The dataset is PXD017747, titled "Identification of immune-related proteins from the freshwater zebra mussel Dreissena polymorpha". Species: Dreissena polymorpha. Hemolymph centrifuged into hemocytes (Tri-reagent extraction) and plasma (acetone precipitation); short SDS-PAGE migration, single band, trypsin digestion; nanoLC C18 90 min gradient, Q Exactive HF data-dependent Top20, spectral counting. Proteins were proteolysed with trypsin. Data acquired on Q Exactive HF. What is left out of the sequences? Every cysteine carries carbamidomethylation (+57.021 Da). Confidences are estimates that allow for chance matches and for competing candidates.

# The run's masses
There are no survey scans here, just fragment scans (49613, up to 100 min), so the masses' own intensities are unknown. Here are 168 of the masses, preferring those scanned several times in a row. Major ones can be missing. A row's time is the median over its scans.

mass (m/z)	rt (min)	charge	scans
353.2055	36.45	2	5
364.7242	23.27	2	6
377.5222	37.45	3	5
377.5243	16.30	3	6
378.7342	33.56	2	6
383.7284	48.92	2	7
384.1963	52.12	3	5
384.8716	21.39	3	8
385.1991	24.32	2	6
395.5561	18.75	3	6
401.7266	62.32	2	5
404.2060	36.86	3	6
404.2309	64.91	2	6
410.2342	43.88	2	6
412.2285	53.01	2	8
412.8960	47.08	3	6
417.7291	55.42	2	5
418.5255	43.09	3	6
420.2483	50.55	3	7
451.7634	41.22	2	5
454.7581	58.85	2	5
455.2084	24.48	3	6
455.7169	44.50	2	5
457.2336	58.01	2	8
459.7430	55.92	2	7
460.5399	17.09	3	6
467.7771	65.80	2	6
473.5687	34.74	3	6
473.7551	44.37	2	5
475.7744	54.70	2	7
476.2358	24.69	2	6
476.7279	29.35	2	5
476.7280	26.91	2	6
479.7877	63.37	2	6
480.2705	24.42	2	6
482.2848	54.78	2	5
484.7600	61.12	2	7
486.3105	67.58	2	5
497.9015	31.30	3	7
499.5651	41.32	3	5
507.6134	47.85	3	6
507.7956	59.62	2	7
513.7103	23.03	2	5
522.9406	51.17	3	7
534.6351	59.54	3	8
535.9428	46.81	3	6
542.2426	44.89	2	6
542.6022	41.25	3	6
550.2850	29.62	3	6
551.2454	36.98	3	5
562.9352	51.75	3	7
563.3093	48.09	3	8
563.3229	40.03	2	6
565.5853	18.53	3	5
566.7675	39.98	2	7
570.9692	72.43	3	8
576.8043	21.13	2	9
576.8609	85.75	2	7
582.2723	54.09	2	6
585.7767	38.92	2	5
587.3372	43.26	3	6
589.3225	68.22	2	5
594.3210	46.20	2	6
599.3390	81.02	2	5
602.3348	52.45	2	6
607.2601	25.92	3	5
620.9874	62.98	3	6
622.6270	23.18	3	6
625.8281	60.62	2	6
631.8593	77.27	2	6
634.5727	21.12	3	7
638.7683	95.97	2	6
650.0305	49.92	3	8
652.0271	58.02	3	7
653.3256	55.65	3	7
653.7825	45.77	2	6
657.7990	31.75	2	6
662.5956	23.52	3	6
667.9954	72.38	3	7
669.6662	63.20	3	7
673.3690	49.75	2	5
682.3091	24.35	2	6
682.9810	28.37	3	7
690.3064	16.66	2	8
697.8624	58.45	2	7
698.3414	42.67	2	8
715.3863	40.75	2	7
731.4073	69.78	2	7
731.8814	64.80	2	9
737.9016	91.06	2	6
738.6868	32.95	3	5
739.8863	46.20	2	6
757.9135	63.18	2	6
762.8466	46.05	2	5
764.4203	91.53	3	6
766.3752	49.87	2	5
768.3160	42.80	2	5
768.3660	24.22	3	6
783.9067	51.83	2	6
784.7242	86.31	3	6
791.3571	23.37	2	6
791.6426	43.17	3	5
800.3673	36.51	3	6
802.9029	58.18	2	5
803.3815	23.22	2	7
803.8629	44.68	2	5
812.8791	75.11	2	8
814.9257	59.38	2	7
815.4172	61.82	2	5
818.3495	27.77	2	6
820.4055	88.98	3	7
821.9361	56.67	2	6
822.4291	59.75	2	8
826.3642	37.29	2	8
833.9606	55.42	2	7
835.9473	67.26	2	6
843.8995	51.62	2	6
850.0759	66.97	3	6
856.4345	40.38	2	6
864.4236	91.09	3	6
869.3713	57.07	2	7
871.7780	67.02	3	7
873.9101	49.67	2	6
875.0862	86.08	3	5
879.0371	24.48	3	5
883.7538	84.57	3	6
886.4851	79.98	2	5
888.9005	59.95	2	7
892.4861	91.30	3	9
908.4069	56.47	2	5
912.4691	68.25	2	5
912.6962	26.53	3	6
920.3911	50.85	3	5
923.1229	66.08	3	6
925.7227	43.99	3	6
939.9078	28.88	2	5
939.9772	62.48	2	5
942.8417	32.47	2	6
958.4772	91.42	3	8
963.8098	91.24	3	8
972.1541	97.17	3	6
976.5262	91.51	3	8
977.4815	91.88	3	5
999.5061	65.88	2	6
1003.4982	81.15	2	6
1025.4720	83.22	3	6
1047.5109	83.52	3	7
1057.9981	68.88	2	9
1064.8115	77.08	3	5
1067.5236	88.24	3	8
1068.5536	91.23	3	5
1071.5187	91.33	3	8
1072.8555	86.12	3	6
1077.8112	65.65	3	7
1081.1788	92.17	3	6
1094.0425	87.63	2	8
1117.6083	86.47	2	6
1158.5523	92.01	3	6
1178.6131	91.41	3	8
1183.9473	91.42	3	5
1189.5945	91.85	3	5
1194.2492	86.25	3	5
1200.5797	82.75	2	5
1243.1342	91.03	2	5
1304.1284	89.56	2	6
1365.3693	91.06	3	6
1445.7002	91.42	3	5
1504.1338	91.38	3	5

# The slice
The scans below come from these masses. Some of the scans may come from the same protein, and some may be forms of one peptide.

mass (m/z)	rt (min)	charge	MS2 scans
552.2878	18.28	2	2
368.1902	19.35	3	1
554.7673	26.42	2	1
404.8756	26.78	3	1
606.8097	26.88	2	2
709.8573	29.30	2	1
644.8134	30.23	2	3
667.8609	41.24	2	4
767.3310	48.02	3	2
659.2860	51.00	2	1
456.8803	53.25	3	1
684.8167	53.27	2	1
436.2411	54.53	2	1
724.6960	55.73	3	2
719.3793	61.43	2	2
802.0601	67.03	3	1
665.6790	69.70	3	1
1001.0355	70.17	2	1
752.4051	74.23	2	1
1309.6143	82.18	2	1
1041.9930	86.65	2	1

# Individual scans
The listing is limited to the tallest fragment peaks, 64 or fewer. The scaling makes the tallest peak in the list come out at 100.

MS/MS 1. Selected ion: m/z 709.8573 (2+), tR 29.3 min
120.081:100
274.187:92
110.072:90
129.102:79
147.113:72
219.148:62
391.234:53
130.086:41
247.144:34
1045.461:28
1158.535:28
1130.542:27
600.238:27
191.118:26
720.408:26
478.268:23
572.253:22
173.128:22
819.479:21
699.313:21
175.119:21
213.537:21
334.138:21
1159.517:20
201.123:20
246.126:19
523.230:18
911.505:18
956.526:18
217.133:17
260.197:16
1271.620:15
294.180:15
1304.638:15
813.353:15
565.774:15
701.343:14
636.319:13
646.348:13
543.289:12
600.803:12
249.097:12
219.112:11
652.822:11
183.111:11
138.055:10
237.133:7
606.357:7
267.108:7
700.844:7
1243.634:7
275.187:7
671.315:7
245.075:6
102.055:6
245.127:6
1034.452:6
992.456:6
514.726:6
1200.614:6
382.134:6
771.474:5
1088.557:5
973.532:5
Assignments: [(102.055, "Imm-E"), (110.072, "Imm-H"), (120.081, "Imm-F"), (129.102, "y1-H2O"), (130.086, "y1-NH3"), (147.113, "y1"), (191.118, "a2"), (217.133, "internal PF-CO"), (219.112, "b2"), (237.133, "internal HV"), (245.075, "internal DE"), (245.127, "internal PF"), (249.097, "internal EH-H2O"), (267.108, "internal EH"), (294.180, "y2"), (334.138, "b3"), (382.134, "internal DEH"), (391.234, "y3"), (478.268, "y4"), (543.289, "y9²⁺"), (600.238, "b5"), (600.803, "y10²⁺"), (606.357, "y5"), (636.319, "y11²⁺"), (671.315, "a6"), (699.313, "b6"), (700.844, "prec-H2O²⁺"), (701.343, "prec-NH3²⁺"), (720.408, "y6"), (813.353, "b7"), (819.479, "y7"), (956.526, "y8"), (1200.614, "y10"), (1271.620, "y11")]
Shortlist:
* FADEHVNKSPFK: 99%
Protein: Uncharacterized protein (DPMN_118122, A0A9D4JN80)

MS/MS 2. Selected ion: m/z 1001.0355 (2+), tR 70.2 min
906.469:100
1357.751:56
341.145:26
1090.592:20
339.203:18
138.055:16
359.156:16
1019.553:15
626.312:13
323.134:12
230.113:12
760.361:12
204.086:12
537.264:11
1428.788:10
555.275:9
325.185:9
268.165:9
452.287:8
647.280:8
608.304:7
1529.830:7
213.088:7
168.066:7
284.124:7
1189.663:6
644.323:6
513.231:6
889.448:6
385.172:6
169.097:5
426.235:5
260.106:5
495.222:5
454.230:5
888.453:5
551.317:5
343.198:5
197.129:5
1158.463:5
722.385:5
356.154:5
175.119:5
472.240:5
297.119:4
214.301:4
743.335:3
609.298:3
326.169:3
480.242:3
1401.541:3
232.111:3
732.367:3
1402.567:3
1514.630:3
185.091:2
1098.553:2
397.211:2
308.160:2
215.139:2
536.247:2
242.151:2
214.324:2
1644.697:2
Assignments: [(169.097, "internal AP"), (185.091, "internal PS"), (197.129, "internal LT-H2O"), (213.088, "b2-H2O"), (215.139, "internal LT"), (230.113, "internal TQ"), (242.151, "internal QL"), (268.165, "internal PAV"), (325.185, "internal TQL-H2O"), (339.203, "internal APAV"), (341.145, "b3-H2O"), (343.198, "internal TQL"), (356.154, "internal PSGN"), (359.156, "b3"), (452.287, "internal PAVAI"), (454.230, "b4-H2O"), (472.240, "b4"), (551.317, "y4"), (555.275, "b5-H2O"), (626.312, "b6-H2O"), (644.323, "b6"), (647.280, "internal PSGNYQ"), (722.385, "y6"), (888.453, "y8-H2O"), (889.448, "y8-NH3"), (906.469, "y8"), (1019.553, "y9"), (1090.592, "y10"), (1189.663, "y11"), (1357.751, "y13"), (1428.788, "y14"), (1529.830, "y15")]
Shortlist:
* ETQLTAPAVAIPSGNYQIK: 99%
Protein: MD-2-related lipid-recognition domain-containing protein (DPMN_188865, A0A9D4DSZ5)

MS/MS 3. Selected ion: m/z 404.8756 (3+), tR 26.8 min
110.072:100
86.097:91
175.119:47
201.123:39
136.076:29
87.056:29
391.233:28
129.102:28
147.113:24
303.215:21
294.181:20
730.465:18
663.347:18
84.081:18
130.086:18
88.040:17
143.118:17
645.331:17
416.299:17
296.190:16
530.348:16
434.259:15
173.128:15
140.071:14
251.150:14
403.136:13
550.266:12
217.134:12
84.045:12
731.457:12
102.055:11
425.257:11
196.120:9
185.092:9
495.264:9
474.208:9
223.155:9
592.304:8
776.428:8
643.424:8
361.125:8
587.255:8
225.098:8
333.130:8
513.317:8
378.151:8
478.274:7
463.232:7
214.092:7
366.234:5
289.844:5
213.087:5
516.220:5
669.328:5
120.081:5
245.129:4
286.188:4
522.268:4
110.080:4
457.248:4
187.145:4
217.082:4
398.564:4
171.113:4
Assignments: [(84.045, "Imm-Q-NH3"), (84.081, "Imm-K-NH3"), (86.097, "Imm-L/I"), (87.056, "a1"), (110.072, "Imm-H"), (120.081, "Imm-F"), (129.102, "y1-H2O"), (130.086, "y1-NH3"), (147.113, "y1"), (185.092, "internal SP"), (196.120, "y3²⁺"), (217.134, "internal PF-CO"), (223.155, "internal HI-CO"), (245.129, "internal PF"), (251.150, "internal HI"), (294.181, "y2"), (391.233, "y3"), (457.248, "y8²⁺"), (550.266, "b5"), (592.304, "y5"), (645.331, "y6-H2O"), (663.347, "y6"), (776.428, "y7")]
Shortlist:
* NGQHIANSPFK: 99%
Protein: Uncharacterized protein (DPMN_118122, A0A9D4JN80)

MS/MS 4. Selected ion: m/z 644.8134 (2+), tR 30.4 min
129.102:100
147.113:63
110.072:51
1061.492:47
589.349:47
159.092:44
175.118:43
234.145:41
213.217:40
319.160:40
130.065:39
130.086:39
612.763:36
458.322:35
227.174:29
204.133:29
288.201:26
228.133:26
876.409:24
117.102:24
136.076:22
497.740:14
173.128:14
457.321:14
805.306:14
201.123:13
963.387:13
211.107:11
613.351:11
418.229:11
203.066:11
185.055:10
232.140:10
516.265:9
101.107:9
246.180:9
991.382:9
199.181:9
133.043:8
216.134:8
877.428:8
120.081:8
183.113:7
Assignments: -
Shortlist: no reliable match

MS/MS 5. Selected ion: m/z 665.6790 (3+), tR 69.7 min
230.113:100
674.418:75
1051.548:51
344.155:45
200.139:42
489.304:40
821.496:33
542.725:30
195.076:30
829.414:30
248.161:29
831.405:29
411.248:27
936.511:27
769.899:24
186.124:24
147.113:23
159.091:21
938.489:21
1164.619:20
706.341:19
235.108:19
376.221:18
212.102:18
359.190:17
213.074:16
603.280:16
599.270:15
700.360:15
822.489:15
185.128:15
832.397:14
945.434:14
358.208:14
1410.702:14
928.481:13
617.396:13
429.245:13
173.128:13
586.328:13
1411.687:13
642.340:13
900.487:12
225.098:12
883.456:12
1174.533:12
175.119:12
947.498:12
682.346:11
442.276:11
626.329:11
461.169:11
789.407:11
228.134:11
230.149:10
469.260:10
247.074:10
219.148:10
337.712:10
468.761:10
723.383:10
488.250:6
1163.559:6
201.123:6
Assignments: [(147.113, "y1"), (186.124, "internal GK"), (200.139, "internal NI-CO"), (212.102, "b2-H2O"), (228.134, "internal NI"), (230.113, "b2"), (230.149, "y2-H2O"), (247.074, "internal DM"), (248.161, "y2"), (337.712, "y6²⁺"), (344.155, "b3"), (358.208, "y3-H2O"), (359.190, "y3-NH3"), (376.221, "y3"), (411.248, "y7²⁺"), (468.761, "y8²⁺"), (469.260, "y8²⁺ 13C"), (488.250, "internal IKDM"), (489.304, "y4"), (617.396, "y5"), (674.418, "y6"), (682.346, "b6-H2O"), (700.360, "b6"), (769.899, "y13²⁺"), (821.496, "y7"), (831.405, "b7"), (883.456, "y15²⁺"), (936.511, "y8"), (938.489, "y16-H2O²⁺"), (947.498, "y16²⁺"), (1051.548, "y9"), (1164.619, "y10"), (1174.533, "b10"), (1410.702, "y12")]
Shortlist:
* TQNIKDMLDDFGKLQTK: 99%
Protein: Uncharacterized protein (DPMN_066041, A0A9D4BUP2)

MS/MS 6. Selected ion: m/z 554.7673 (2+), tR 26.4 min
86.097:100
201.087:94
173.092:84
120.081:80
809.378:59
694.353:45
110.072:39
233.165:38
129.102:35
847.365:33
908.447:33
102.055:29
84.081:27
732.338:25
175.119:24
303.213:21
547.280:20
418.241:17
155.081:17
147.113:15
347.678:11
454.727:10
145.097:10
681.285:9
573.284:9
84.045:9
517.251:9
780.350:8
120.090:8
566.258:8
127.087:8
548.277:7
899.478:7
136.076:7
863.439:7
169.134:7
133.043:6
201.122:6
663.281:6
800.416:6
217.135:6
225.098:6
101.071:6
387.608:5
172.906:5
Assignments: [(84.045, "Imm-E-H2O"), (84.081, "Imm-K-NH3"), (102.055, "Imm-E"), (120.081, "Imm-F"), (129.102, "y1-H2O"), (147.113, "y1"), (173.092, "a2"), (201.087, "b2"), (303.213, "y2"), (347.678, "y5²⁺"), (418.241, "y3"), (454.727, "y7²⁺"), (547.280, "y4"), (694.353, "y5"), (809.378, "y6"), (908.447, "y7")]
Shortlist:
* AEVDFEDRK: 99%
Protein: Uncharacterized protein (DPMN_118122, A0A9D4JN80)

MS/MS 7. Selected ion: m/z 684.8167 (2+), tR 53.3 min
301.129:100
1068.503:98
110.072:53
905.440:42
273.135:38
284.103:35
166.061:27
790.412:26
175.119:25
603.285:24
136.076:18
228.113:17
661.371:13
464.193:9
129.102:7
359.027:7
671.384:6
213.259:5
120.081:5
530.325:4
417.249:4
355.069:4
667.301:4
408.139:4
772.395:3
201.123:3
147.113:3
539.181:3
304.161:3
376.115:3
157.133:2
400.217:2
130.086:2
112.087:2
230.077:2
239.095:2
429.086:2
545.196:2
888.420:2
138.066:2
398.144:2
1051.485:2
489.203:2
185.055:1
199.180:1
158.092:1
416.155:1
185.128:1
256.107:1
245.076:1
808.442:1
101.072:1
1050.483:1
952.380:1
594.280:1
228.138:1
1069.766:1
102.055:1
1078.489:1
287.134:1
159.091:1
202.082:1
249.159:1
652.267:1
Assignments: [(102.055, "Imm-E"), (110.072, "Imm-H"), (112.087, "Imm-R-NH3"), (136.076, "Imm-Y"), (158.092, "y1-NH3"), (175.119, "y1"), (245.076, "internal DE"), (273.135, "a2"), (287.134, "y2-NH3"), (301.129, "b2"), (304.161, "y2"), (376.115, "internal DEM"), (400.217, "y3-NH3"), (408.139, "internal YDE"), (416.155, "internal HYD"), (417.249, "y3"), (464.193, "b3"), (489.203, "internal DEML"), (530.325, "y4"), (539.181, "internal YDEM"), (545.196, "internal HYDE"), (594.280, "y9-H2O²⁺"), (603.285, "y9²⁺"), (661.371, "y5"), (772.395, "y6-H2O"), (790.412, "y6"), (888.420, "y7-NH3"), (905.440, "y7"), (952.380, "b7"), (1050.483, "y8-H2O"), (1051.485, "y8-NH3"), (1068.503, "y8")]
Shortlist:
* YHYDEMLLER: 75%

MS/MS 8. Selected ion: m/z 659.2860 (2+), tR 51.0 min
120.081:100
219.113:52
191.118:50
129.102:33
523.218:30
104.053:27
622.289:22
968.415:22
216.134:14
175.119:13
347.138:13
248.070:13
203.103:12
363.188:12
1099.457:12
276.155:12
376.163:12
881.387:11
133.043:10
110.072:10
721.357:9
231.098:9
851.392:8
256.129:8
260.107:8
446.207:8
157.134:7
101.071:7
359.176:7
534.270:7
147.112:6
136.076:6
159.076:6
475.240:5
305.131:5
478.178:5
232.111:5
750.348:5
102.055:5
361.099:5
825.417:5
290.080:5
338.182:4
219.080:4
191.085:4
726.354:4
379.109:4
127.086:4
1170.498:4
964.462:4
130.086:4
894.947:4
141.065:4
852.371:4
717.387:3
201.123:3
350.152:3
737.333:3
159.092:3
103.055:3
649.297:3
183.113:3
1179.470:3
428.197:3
Assignments: [(102.055, "Imm-E"), (104.053, "Imm-M"), (120.081, "Imm-F"), (133.043, "Imm-C(cam)"), (191.085, "internal MS-CO"), (191.118, "a2"), (216.134, "internal SK"), (219.080, "internal MS"), (219.113, "b2"), (232.111, "internal CV-CO"), (248.070, "internal SC"), (260.107, "internal CV"), (276.155, "y2"), (347.138, "internal SCV"), (350.152, "b3"), (359.176, "internal CVV"), (361.099, "internal MSC-H2O"), (363.188, "y3"), (376.163, "internal CSK"), (379.109, "internal MSC"), (446.207, "internal SCVV"), (478.178, "internal MSCV"), (523.218, "y4"), (622.289, "y5"), (721.357, "y6"), (881.387, "y7"), (968.415, "y8"), (1099.457, "y9")]
Shortlist:
* FAMSCVVCSKE: 99%
Protein: Uncharacterized protein (DPMN_066041, A0A9D4BUP2)

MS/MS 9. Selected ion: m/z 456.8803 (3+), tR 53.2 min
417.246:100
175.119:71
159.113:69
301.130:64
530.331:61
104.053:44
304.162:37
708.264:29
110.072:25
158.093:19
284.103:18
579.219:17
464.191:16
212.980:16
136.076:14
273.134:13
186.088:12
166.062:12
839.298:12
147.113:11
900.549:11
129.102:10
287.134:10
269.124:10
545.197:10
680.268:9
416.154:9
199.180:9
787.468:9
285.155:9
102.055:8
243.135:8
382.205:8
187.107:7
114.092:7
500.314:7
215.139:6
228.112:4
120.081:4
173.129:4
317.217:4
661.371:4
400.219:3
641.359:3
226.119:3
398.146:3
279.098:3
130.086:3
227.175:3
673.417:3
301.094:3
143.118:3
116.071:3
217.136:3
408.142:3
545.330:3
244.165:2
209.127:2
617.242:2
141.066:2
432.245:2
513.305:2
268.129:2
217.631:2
Assignments: [(102.055, "Imm-E"), (104.053, "Imm-M"), (110.072, "Imm-H"), (136.076, "Imm-Y"), (158.093, "y1-NH3"), (175.119, "y1"), (199.180, "internal LL-CO"), (209.127, "y3²⁺"), (215.139, "internal LE-CO"), (227.175, "internal LL"), (243.135, "internal LE"), (273.134, "a2"), (279.098, "internal YD"), (287.134, "y2-NH3"), (301.130, "b2"), (304.162, "y2"), (400.219, "y3-NH3"), (408.142, "internal YDE"), (416.154, "internal HYD"), (417.246, "y3"), (464.191, "b3"), (513.305, "y4-NH3"), (530.331, "y4"), (545.197, "internal HYDE"), (579.219, "b4"), (661.371, "y5"), (680.268, "a5"), (708.264, "b5"), (839.298, "b6")]
Shortlist:
* YHYDEMLLER: 75%

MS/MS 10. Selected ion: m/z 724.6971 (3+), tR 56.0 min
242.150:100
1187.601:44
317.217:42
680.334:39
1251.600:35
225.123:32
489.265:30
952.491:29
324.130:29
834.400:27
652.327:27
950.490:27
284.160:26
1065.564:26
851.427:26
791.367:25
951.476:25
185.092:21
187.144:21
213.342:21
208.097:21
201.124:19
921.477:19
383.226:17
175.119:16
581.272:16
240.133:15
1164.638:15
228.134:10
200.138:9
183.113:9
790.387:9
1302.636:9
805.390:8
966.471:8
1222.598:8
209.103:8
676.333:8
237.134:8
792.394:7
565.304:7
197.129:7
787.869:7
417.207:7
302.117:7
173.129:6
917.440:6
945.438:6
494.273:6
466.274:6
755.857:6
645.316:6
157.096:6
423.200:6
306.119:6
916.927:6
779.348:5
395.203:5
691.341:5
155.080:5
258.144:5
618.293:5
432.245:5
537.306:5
Assignments: [(225.123, "b2-NH3"), (240.133, "internal VGT-H2O"), (242.150, "b2"), (258.144, "internal VGT"), (302.117, "internal PGM[Oxidation]"), (317.217, "y3"), (324.130, "internal HAD"), (395.203, "internal GTVH"), (417.207, "y8-H2O²⁺"), (423.200, "internal VHAD"), (432.245, "y4"), (489.265, "y5"), (652.327, "y6"), (779.348, "y15-NH3²⁺"), (787.869, "y15²⁺"), (834.400, "y8-NH3"), (851.427, "y8"), (921.477, "b9"), (950.490, "y9"), (1187.601, "y12-CH4SO"), (1222.598, "b12"), (1251.600, "y12"), (1302.636, "y13-CH4SO")]
Shortlist:
* IQVGTVHADPGM[Oxidation]VQAYGDGLK: 90%
Protein: Uncharacterized protein (DPMN_118122, A0A9D4JN80)

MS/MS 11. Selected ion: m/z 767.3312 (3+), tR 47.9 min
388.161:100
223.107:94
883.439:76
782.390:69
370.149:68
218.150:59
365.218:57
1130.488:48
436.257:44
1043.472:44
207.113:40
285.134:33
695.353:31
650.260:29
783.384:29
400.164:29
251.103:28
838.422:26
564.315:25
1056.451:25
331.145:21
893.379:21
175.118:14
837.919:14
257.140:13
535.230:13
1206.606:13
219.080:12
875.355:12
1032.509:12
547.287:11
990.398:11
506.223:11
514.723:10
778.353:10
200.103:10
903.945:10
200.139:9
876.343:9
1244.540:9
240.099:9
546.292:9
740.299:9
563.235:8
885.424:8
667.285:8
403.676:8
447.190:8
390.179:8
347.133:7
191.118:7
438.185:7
Assignments: -
Shortlist: unassigned

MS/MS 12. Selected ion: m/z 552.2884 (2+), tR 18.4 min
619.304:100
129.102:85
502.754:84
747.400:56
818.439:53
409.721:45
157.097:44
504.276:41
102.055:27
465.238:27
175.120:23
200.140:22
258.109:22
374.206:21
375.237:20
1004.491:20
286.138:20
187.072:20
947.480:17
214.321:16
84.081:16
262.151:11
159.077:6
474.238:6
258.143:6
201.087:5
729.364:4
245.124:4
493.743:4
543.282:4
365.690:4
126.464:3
Assignments: [(84.081, "Imm-K-NH3"), (102.055, "Imm-E"), (129.102, "a2"), (157.097, "b2"), (159.077, "internal GE-CO"), (175.120, "y1"), (187.072, "internal GE"), (200.140, "internal AK"), (201.087, "internal EA"), (245.124, "y2-NH3"), (258.109, "internal GEA"), (258.143, "a3"), (262.151, "y2"), (286.138, "b3"), (365.690, "y6-NH3²⁺"), (374.206, "y6²⁺"), (375.237, "y3"), (409.721, "y7²⁺"), (465.238, "b9²⁺"), (474.238, "y8²⁺"), (493.743, "y9-H2O²⁺"), (502.754, "y9²⁺"), (504.276, "y4"), (543.282, "prec-H2O²⁺"), (619.304, "y5"), (747.400, "y6"), (818.439, "y7"), (947.480, "y8"), (1004.491, "y9")]
Shortlist:
* VGEAKDELSR: 99%
Protein: Uncharacterized protein (DPMN_059123, A0A9D4C3D2)

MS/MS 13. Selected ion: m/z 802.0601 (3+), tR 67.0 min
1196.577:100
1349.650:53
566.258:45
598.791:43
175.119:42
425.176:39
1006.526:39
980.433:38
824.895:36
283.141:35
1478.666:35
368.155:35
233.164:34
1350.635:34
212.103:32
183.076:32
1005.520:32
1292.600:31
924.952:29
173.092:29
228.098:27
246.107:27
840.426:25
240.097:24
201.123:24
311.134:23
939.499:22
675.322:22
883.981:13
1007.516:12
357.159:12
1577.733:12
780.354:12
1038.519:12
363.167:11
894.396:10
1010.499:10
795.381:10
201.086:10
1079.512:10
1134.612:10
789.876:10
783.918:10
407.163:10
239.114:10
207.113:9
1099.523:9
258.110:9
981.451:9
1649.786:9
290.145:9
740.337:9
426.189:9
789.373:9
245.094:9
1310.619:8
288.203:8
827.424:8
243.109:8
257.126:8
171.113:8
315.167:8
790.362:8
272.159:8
Assignments: [(171.113, "internal GL"), (173.092, "a2"), (175.119, "y1"), (183.076, "b2-H2O"), (201.086, "b2"), (201.123, "internal LS"), (240.097, "b3-H2O"), (243.109, "internal GAGG"), (257.126, "internal AGAG"), (258.110, "b3"), (272.159, "internal SIA"), (290.145, "y2"), (311.134, "b4-H2O"), (315.167, "internal GGLS"), (368.155, "b5-H2O"), (425.176, "b6-H2O"), (566.258, "y4"), (675.322, "y12²⁺"), (780.354, "y6"), (789.373, "y14²⁺"), (789.876, "y14²⁺ 13C"), (824.895, "y15²⁺"), (827.424, "b10"), (924.952, "y17²⁺"), (980.433, "y8"), (1038.519, "y20²⁺"), (1292.600, "y11"), (1349.650, "y12"), (1478.666, "y13"), (1577.733, "y14")]
Shortlist:
* EAGAGGLSIAVEGPSKAEVDFEDR: 99%
Protein: Uncharacterized protein (DPMN_118122, A0A9D4JN80)

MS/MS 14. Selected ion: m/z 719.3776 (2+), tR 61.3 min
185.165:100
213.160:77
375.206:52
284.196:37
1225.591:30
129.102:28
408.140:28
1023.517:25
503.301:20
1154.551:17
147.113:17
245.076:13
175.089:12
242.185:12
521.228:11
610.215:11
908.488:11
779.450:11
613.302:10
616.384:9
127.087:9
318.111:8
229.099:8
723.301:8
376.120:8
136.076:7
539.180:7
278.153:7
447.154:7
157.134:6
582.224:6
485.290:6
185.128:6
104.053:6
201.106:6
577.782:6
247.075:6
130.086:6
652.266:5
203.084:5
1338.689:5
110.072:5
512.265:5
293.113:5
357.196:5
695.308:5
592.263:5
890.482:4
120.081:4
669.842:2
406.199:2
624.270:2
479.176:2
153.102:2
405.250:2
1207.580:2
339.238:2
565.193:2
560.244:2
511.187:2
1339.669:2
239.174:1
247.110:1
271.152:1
Assignments: [(104.053, "Imm-M"), (129.102, "y1-H2O"), (130.086, "y1-NH3"), (136.076, "Imm-Y"), (147.113, "y1"), (157.134, "internal LA-CO"), (175.089, "internal AM-CO"), (185.128, "internal LA"), (185.165, "a2"), (203.084, "internal AM"), (213.160, "b2"), (242.185, "y2-H2O"), (245.076, "internal DE"), (247.075, "internal MD"), (284.196, "b3"), (293.113, "internal EY"), (318.111, "internal AMD"), (339.238, "y3-H2O"), (357.196, "internal MKP"), (376.120, "internal MDE"), (408.140, "internal DEY"), (447.154, "internal AMDE"), (512.265, "y8²⁺"), (539.180, "internal MDEY"), (577.782, "y9²⁺"), (613.302, "y10²⁺"), (616.384, "y5"), (669.842, "y11²⁺"), (779.450, "y6"), (890.482, "y7-H2O"), (908.488, "y7"), (1023.517, "y8"), (1154.551, "y9"), (1207.580, "y10-H2O"), (1225.591, "y10"), (1338.689, "y11")]
Shortlist:
* VLAMDEYMKPIK: 75%

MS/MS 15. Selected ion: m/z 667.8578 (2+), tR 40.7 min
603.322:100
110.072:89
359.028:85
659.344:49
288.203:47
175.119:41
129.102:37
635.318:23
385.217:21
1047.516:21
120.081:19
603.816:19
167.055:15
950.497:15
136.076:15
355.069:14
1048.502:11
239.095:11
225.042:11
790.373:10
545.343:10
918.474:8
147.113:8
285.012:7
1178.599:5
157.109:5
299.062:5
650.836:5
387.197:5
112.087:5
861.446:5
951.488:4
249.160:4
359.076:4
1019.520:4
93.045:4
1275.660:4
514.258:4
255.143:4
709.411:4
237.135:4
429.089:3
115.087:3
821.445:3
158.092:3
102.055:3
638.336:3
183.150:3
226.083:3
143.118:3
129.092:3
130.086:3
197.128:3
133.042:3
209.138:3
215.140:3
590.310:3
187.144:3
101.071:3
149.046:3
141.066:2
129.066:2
Assignments: [(102.055, "Imm-E"), (112.087, "Imm-R-NH3"), (120.081, "Imm-F"), (157.109, "y1-H2O"), (158.092, "y1-NH3"), (175.119, "y1"), (288.203, "y2"), (385.217, "b3"), (514.258, "b4"), (545.343, "y4"), (659.344, "prec-NH3²⁺"), (790.373, "b6"), (821.445, "y6"), (918.474, "b7"), (950.497, "y7"), (1019.520, "a8"), (1047.516, "b8"), (1048.502, "y8-NH3"), (1178.599, "y9")]
Shortlist:
* RLDEFEKELR: 99%
Protein: Uncharacterized protein (DPMN_066041, A0A9D4BUP2)

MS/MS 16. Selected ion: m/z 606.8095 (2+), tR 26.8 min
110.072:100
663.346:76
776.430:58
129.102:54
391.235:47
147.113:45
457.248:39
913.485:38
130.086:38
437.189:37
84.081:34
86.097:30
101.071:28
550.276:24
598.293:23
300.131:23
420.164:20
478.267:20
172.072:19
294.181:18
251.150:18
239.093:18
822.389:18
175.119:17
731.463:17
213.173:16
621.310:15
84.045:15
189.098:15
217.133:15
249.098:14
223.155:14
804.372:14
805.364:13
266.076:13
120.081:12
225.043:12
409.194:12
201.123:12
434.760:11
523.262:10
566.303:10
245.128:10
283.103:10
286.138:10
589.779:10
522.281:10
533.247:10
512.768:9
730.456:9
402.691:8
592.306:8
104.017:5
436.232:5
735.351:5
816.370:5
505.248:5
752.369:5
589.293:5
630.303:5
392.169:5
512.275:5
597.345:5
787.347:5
The same neutral mass as scan 3, at another charge and at about the same time. The peaks in common include that scan's b5, y1, y2, y3, y5, y6, y7 and y8²⁺.
Assignments: [(84.045, "Imm-Q-NH3"), (84.081, "Imm-K-NH3"), (86.097, "Imm-L/I"), (101.071, "Imm-Q"), (110.072, "Imm-H"), (120.081, "Imm-F"), (129.102, "y1-H2O"), (130.086, "y1-NH3"), (147.113, "y1"), (172.072, "b2"), (217.133, "internal PF-CO"), (223.155, "internal HI-CO"), (245.128, "internal PF"), (251.150, "internal HI"), (283.103, "b3-NH3"), (294.181, "y2"), (300.131, "b3"), (391.235, "y3"), (402.691, "b8-H2O²⁺"), (409.194, "a4"), (420.164, "b4-NH3"), (436.232, "internal GQHI"), (437.189, "b4"), (457.248, "y8²⁺"), (478.267, "y4"), (512.275, "y9-H2O²⁺"), (512.768, "y9-NH3²⁺"), (522.281, "a5"), (533.247, "b5-NH3"), (550.276, "b5"), (592.306, "y5"), (598.293, "prec-NH3²⁺"), (621.310, "b6"), (663.346, "y6"), (735.351, "b7"), (776.430, "y7"), (804.372, "b8-H2O"), (805.364, "b8-NH3"), (822.389, "b8"), (913.485, "y8")]
Shortlist:
* NGQHIANSPFK: 99%
Protein: Uncharacterized protein (DPMN_118122, A0A9D4JN80)

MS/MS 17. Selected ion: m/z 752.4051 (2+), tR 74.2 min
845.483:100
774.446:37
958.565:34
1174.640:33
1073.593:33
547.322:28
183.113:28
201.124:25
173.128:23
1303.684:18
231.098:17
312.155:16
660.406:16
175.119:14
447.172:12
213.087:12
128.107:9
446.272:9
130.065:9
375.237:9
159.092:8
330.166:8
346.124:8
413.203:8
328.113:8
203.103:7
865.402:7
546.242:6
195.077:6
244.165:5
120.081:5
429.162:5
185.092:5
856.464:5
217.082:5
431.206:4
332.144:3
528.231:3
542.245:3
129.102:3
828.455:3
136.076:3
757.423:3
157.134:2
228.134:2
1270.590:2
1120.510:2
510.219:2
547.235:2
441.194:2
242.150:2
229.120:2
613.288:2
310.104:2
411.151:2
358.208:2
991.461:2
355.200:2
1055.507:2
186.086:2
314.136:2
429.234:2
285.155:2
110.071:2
Assignments: [(173.128, "a2"), (175.119, "y1"), (183.113, "b2-H2O"), (186.086, "internal AN"), (201.124, "b2"), (203.103, "internal TE-CO"), (213.087, "internal TE-H2O"), (217.082, "internal TD"), (228.134, "internal NL"), (229.120, "internal DI"), (231.098, "internal TE"), (312.155, "b3-H2O"), (314.136, "internal TET-H2O"), (328.113, "internal ETD-H2O"), (330.166, "b3"), (332.144, "internal TET"), (346.124, "internal ETD"), (358.208, "y3-NH3"), (375.237, "y3"), (413.203, "b4-H2O"), (446.272, "y4"), (447.172, "internal TETD"), (528.231, "b5-H2O"), (546.242, "b5"), (547.322, "y5"), (660.406, "y6"), (757.423, "y7-NH3"), (774.446, "y7"), (828.455, "y8-NH3"), (845.483, "y8"), (958.565, "y9"), (1073.593, "y10"), (1174.640, "y11"), (1303.684, "y12")]
Shortlist:
* VTETDIANLTASIR: 99%
Protein: Uncharacterized protein (DPMN_118122, A0A9D4JN80)

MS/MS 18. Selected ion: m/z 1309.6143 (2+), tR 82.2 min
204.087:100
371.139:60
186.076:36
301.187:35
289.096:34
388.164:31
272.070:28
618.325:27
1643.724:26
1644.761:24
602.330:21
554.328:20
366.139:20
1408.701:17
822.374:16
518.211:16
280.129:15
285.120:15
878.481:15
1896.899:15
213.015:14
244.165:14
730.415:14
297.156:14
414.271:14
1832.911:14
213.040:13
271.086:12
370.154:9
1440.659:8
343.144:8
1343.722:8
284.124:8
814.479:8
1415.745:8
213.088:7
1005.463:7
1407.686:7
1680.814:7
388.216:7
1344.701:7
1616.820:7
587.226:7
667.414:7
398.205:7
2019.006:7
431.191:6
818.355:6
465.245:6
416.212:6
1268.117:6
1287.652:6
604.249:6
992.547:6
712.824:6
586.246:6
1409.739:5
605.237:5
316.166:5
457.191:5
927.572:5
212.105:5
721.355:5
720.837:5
Assignments: [(244.165, "y2"), (271.086, "b2-H2O"), (272.070, "b2-NH3"), (289.096, "b2"), (301.187, "y3"), (370.154, "b3-H2O"), (371.139, "b3-NH3"), (388.164, "b3"), (414.271, "y4"), (518.211, "b4-NH3"), (554.328, "y6-CH4SO"), (604.249, "b5-H2O"), (605.237, "b5-NH3"), (618.325, "y6"), (667.414, "y7-CH4SO"), (814.479, "y8-CH4SO"), (818.355, "b7-H2O"), (878.481, "y8"), (927.572, "y9-CH4SO"), (1344.701, "y13-CH4SO"), (1408.701, "y13"), (1415.745, "y14-CH4SO"), (1616.820, "y16-CH4SO"), (1680.814, "y16"), (1896.899, "y18")]
Shortlist:
* QCVFSVDTSNAGN[Deamidated]NMLFIGM[Oxidation]IGPK picked at isotope +1: 40%
* QCVFSVDTSNAGNN[Deamidated]MLFIGM[Oxidation]IGPK picked at isotope +1: 35%
* QCVFSVDTSN[Deamidated]AGNNMLFIGM[Oxidation]IGPK picked at isotope +1: 15%
Protein: Uncharacterized protein (DPMN_118122, A0A9D4JN80)

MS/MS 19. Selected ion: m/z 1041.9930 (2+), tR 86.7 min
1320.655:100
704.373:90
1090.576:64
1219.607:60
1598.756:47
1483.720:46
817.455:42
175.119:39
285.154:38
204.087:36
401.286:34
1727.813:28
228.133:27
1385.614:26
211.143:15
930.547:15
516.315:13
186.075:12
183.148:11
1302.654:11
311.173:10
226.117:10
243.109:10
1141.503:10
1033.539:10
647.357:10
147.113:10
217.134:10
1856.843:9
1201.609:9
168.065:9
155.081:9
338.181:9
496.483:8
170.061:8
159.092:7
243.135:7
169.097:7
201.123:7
Assignments: [(175.119, "y1"), (228.133, "b2"), (243.109, "internal NGA"), (285.154, "b3"), (338.181, "b4-H2O"), (401.286, "y3"), (516.315, "y4"), (647.357, "y5"), (704.373, "y6"), (817.455, "y7"), (930.547, "y8"), (1090.576, "y9"), (1201.609, "y10-H2O"), (1219.607, "y10"), (1302.654, "y11-H2O"), (1320.655, "y11"), (1483.720, "y12"), (1598.756, "y13"), (1727.813, "y14")]
Shortlist:
* LNGAEDYTECLLGMDLLR: 99%
Protein: Secernin-2 (DPMN_063396, A0A9D4HJ25)

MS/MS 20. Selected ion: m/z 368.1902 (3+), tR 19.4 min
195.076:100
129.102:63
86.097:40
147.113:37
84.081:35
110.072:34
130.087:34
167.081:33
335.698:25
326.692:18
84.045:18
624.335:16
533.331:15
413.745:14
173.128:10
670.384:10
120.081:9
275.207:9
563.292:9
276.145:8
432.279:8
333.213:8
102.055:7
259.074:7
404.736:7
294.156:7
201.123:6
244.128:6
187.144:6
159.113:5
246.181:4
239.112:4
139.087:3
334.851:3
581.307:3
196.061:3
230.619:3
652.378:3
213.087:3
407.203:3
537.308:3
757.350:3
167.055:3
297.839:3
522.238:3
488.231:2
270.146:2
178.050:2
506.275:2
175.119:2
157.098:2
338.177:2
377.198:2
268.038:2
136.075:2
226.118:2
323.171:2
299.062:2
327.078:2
Assignments: [(84.045, "Imm-E-H2O"), (84.081, "Imm-K-NH3"), (102.055, "a1"), (110.072, "Imm-H"), (129.102, "y1-H2O"), (130.087, "y1-NH3"), (147.113, "y1"), (213.087, "b2-CH4SO"), (246.181, "y2"), (259.074, "b2-H2O"), (294.156, "internal GVH"), (326.692, "y6-H2O²⁺"), (333.213, "y3"), (335.698, "y6²⁺"), (404.736, "y8-H2O²⁺"), (413.745, "y8²⁺"), (432.279, "y4"), (533.331, "y5"), (652.378, "y6-H2O"), (670.384, "y6")]
Shortlist:
* EM[Oxidation]GVHTVSVK: 99%
Protein: Uncharacterized protein (DPMN_118122, A0A9D4JN80)

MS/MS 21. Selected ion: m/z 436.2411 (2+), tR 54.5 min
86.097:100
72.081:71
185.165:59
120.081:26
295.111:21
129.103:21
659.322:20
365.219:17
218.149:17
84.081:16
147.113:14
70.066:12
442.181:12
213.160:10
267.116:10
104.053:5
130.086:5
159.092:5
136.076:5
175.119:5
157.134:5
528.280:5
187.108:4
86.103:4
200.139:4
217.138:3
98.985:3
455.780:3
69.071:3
Assignments: [(72.081, "Imm-V"), (84.081, "Imm-K-NH3"), (86.097, "Imm-L/I"), (104.053, "Imm-M"), (120.081, "Imm-F"), (129.103, "y1-H2O"), (130.086, "y1-NH3"), (136.076, "Imm-Y"), (147.113, "y1"), (185.165, "a2"), (200.139, "y2-H2O"), (213.160, "b2"), (218.149, "y2"), (267.116, "internal MY-CO"), (295.111, "internal MY"), (365.219, "y3"), (442.181, "internal MYF"), (528.280, "y4"), (659.322, "y5")]
Shortlist:
* VIMYFAK: 99%
Protein: Myosin heavy chain (DPMN_182601, A0A9D4I5J7)

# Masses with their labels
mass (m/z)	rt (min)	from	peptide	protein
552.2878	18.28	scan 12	VGEAKDELSR	Uncharacterized protein (A0A9D4C3D2)
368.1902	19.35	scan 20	EM[Oxidation]GVHTVSVK	Uncharacterized protein (A0A9D4JN80)
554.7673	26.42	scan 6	AEVDFEDRK	Uncharacterized protein (A0A9D4JN80)
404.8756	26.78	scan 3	NGQHIANSPFK	Uncharacterized protein (A0A9D4JN80)
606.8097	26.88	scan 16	NGQHIANSPFK	Uncharacterized protein (A0A9D4JN80)
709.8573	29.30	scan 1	FADEHVNKSPFK	Uncharacterized protein (A0A9D4JN80)
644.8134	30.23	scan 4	no label	-
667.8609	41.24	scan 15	RLDEFEKELR	Uncharacterized protein (A0A9D4BUP2)
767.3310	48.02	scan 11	no label	-
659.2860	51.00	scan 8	FAMSCVVCSKE	Uncharacterized protein (A0A9D4BUP2)
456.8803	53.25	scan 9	YHYDEMLLER (uncertain)	-
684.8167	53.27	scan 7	YHYDEMLLER (uncertain)	-
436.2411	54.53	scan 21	VIMYFAK	Myosin heavy chain (A0A9D4I5J7)
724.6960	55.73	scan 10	IQVGTVHADPGM[Oxidation]VQAYGDGLK	Uncharacterized protein (A0A9D4JN80)
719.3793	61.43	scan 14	VLAMDEYMKPIK (uncertain)	-
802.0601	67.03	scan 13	EAGAGGLSIAVEGPSKAEVDFEDR	Uncharacterized protein (A0A9D4JN80)
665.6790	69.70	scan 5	TQNIKDMLDDFGKLQTK	Uncharacterized protein (A0A9D4BUP2)
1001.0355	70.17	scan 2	ETQLTAPAVAIPSGNYQIK	MD-2-related lipid-recognition domain-containing protein (A0A9D4DSZ5)
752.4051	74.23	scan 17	VTETDIANLTASIR	Uncharacterized protein (A0A9D4JN80)
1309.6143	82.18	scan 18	QCVFSVDTSNAGN[Deamidated]NMLFIGM[Oxidation]IGPK picked at isotope +1 (uncertain)	Uncharacterized protein (A0A9D4JN80)
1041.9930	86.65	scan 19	LNGAEDYTECLLGMDLLR	Secernin-2 (A0A9D4HJ25)

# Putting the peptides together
- Scans 1, 3, 6, 10, 13, 16, 17, 18 and 20: 8 peptides of Uncharacterized protein (DPMN_118122, A0A9D4JN80). These scans cover residues 3168-3181, 3219-3229, 3313-3324, 3401-3410, 3460-3484, 3614-3634 and 3766-3789 of its 3838 residues.
- Scans 5, 8 and 15: 3 peptides of Uncharacterized protein (DPMN_066041, A0A9D4BUP2). These scans cover residues 13-22, 25-41 and 223-233 of its 233 residues.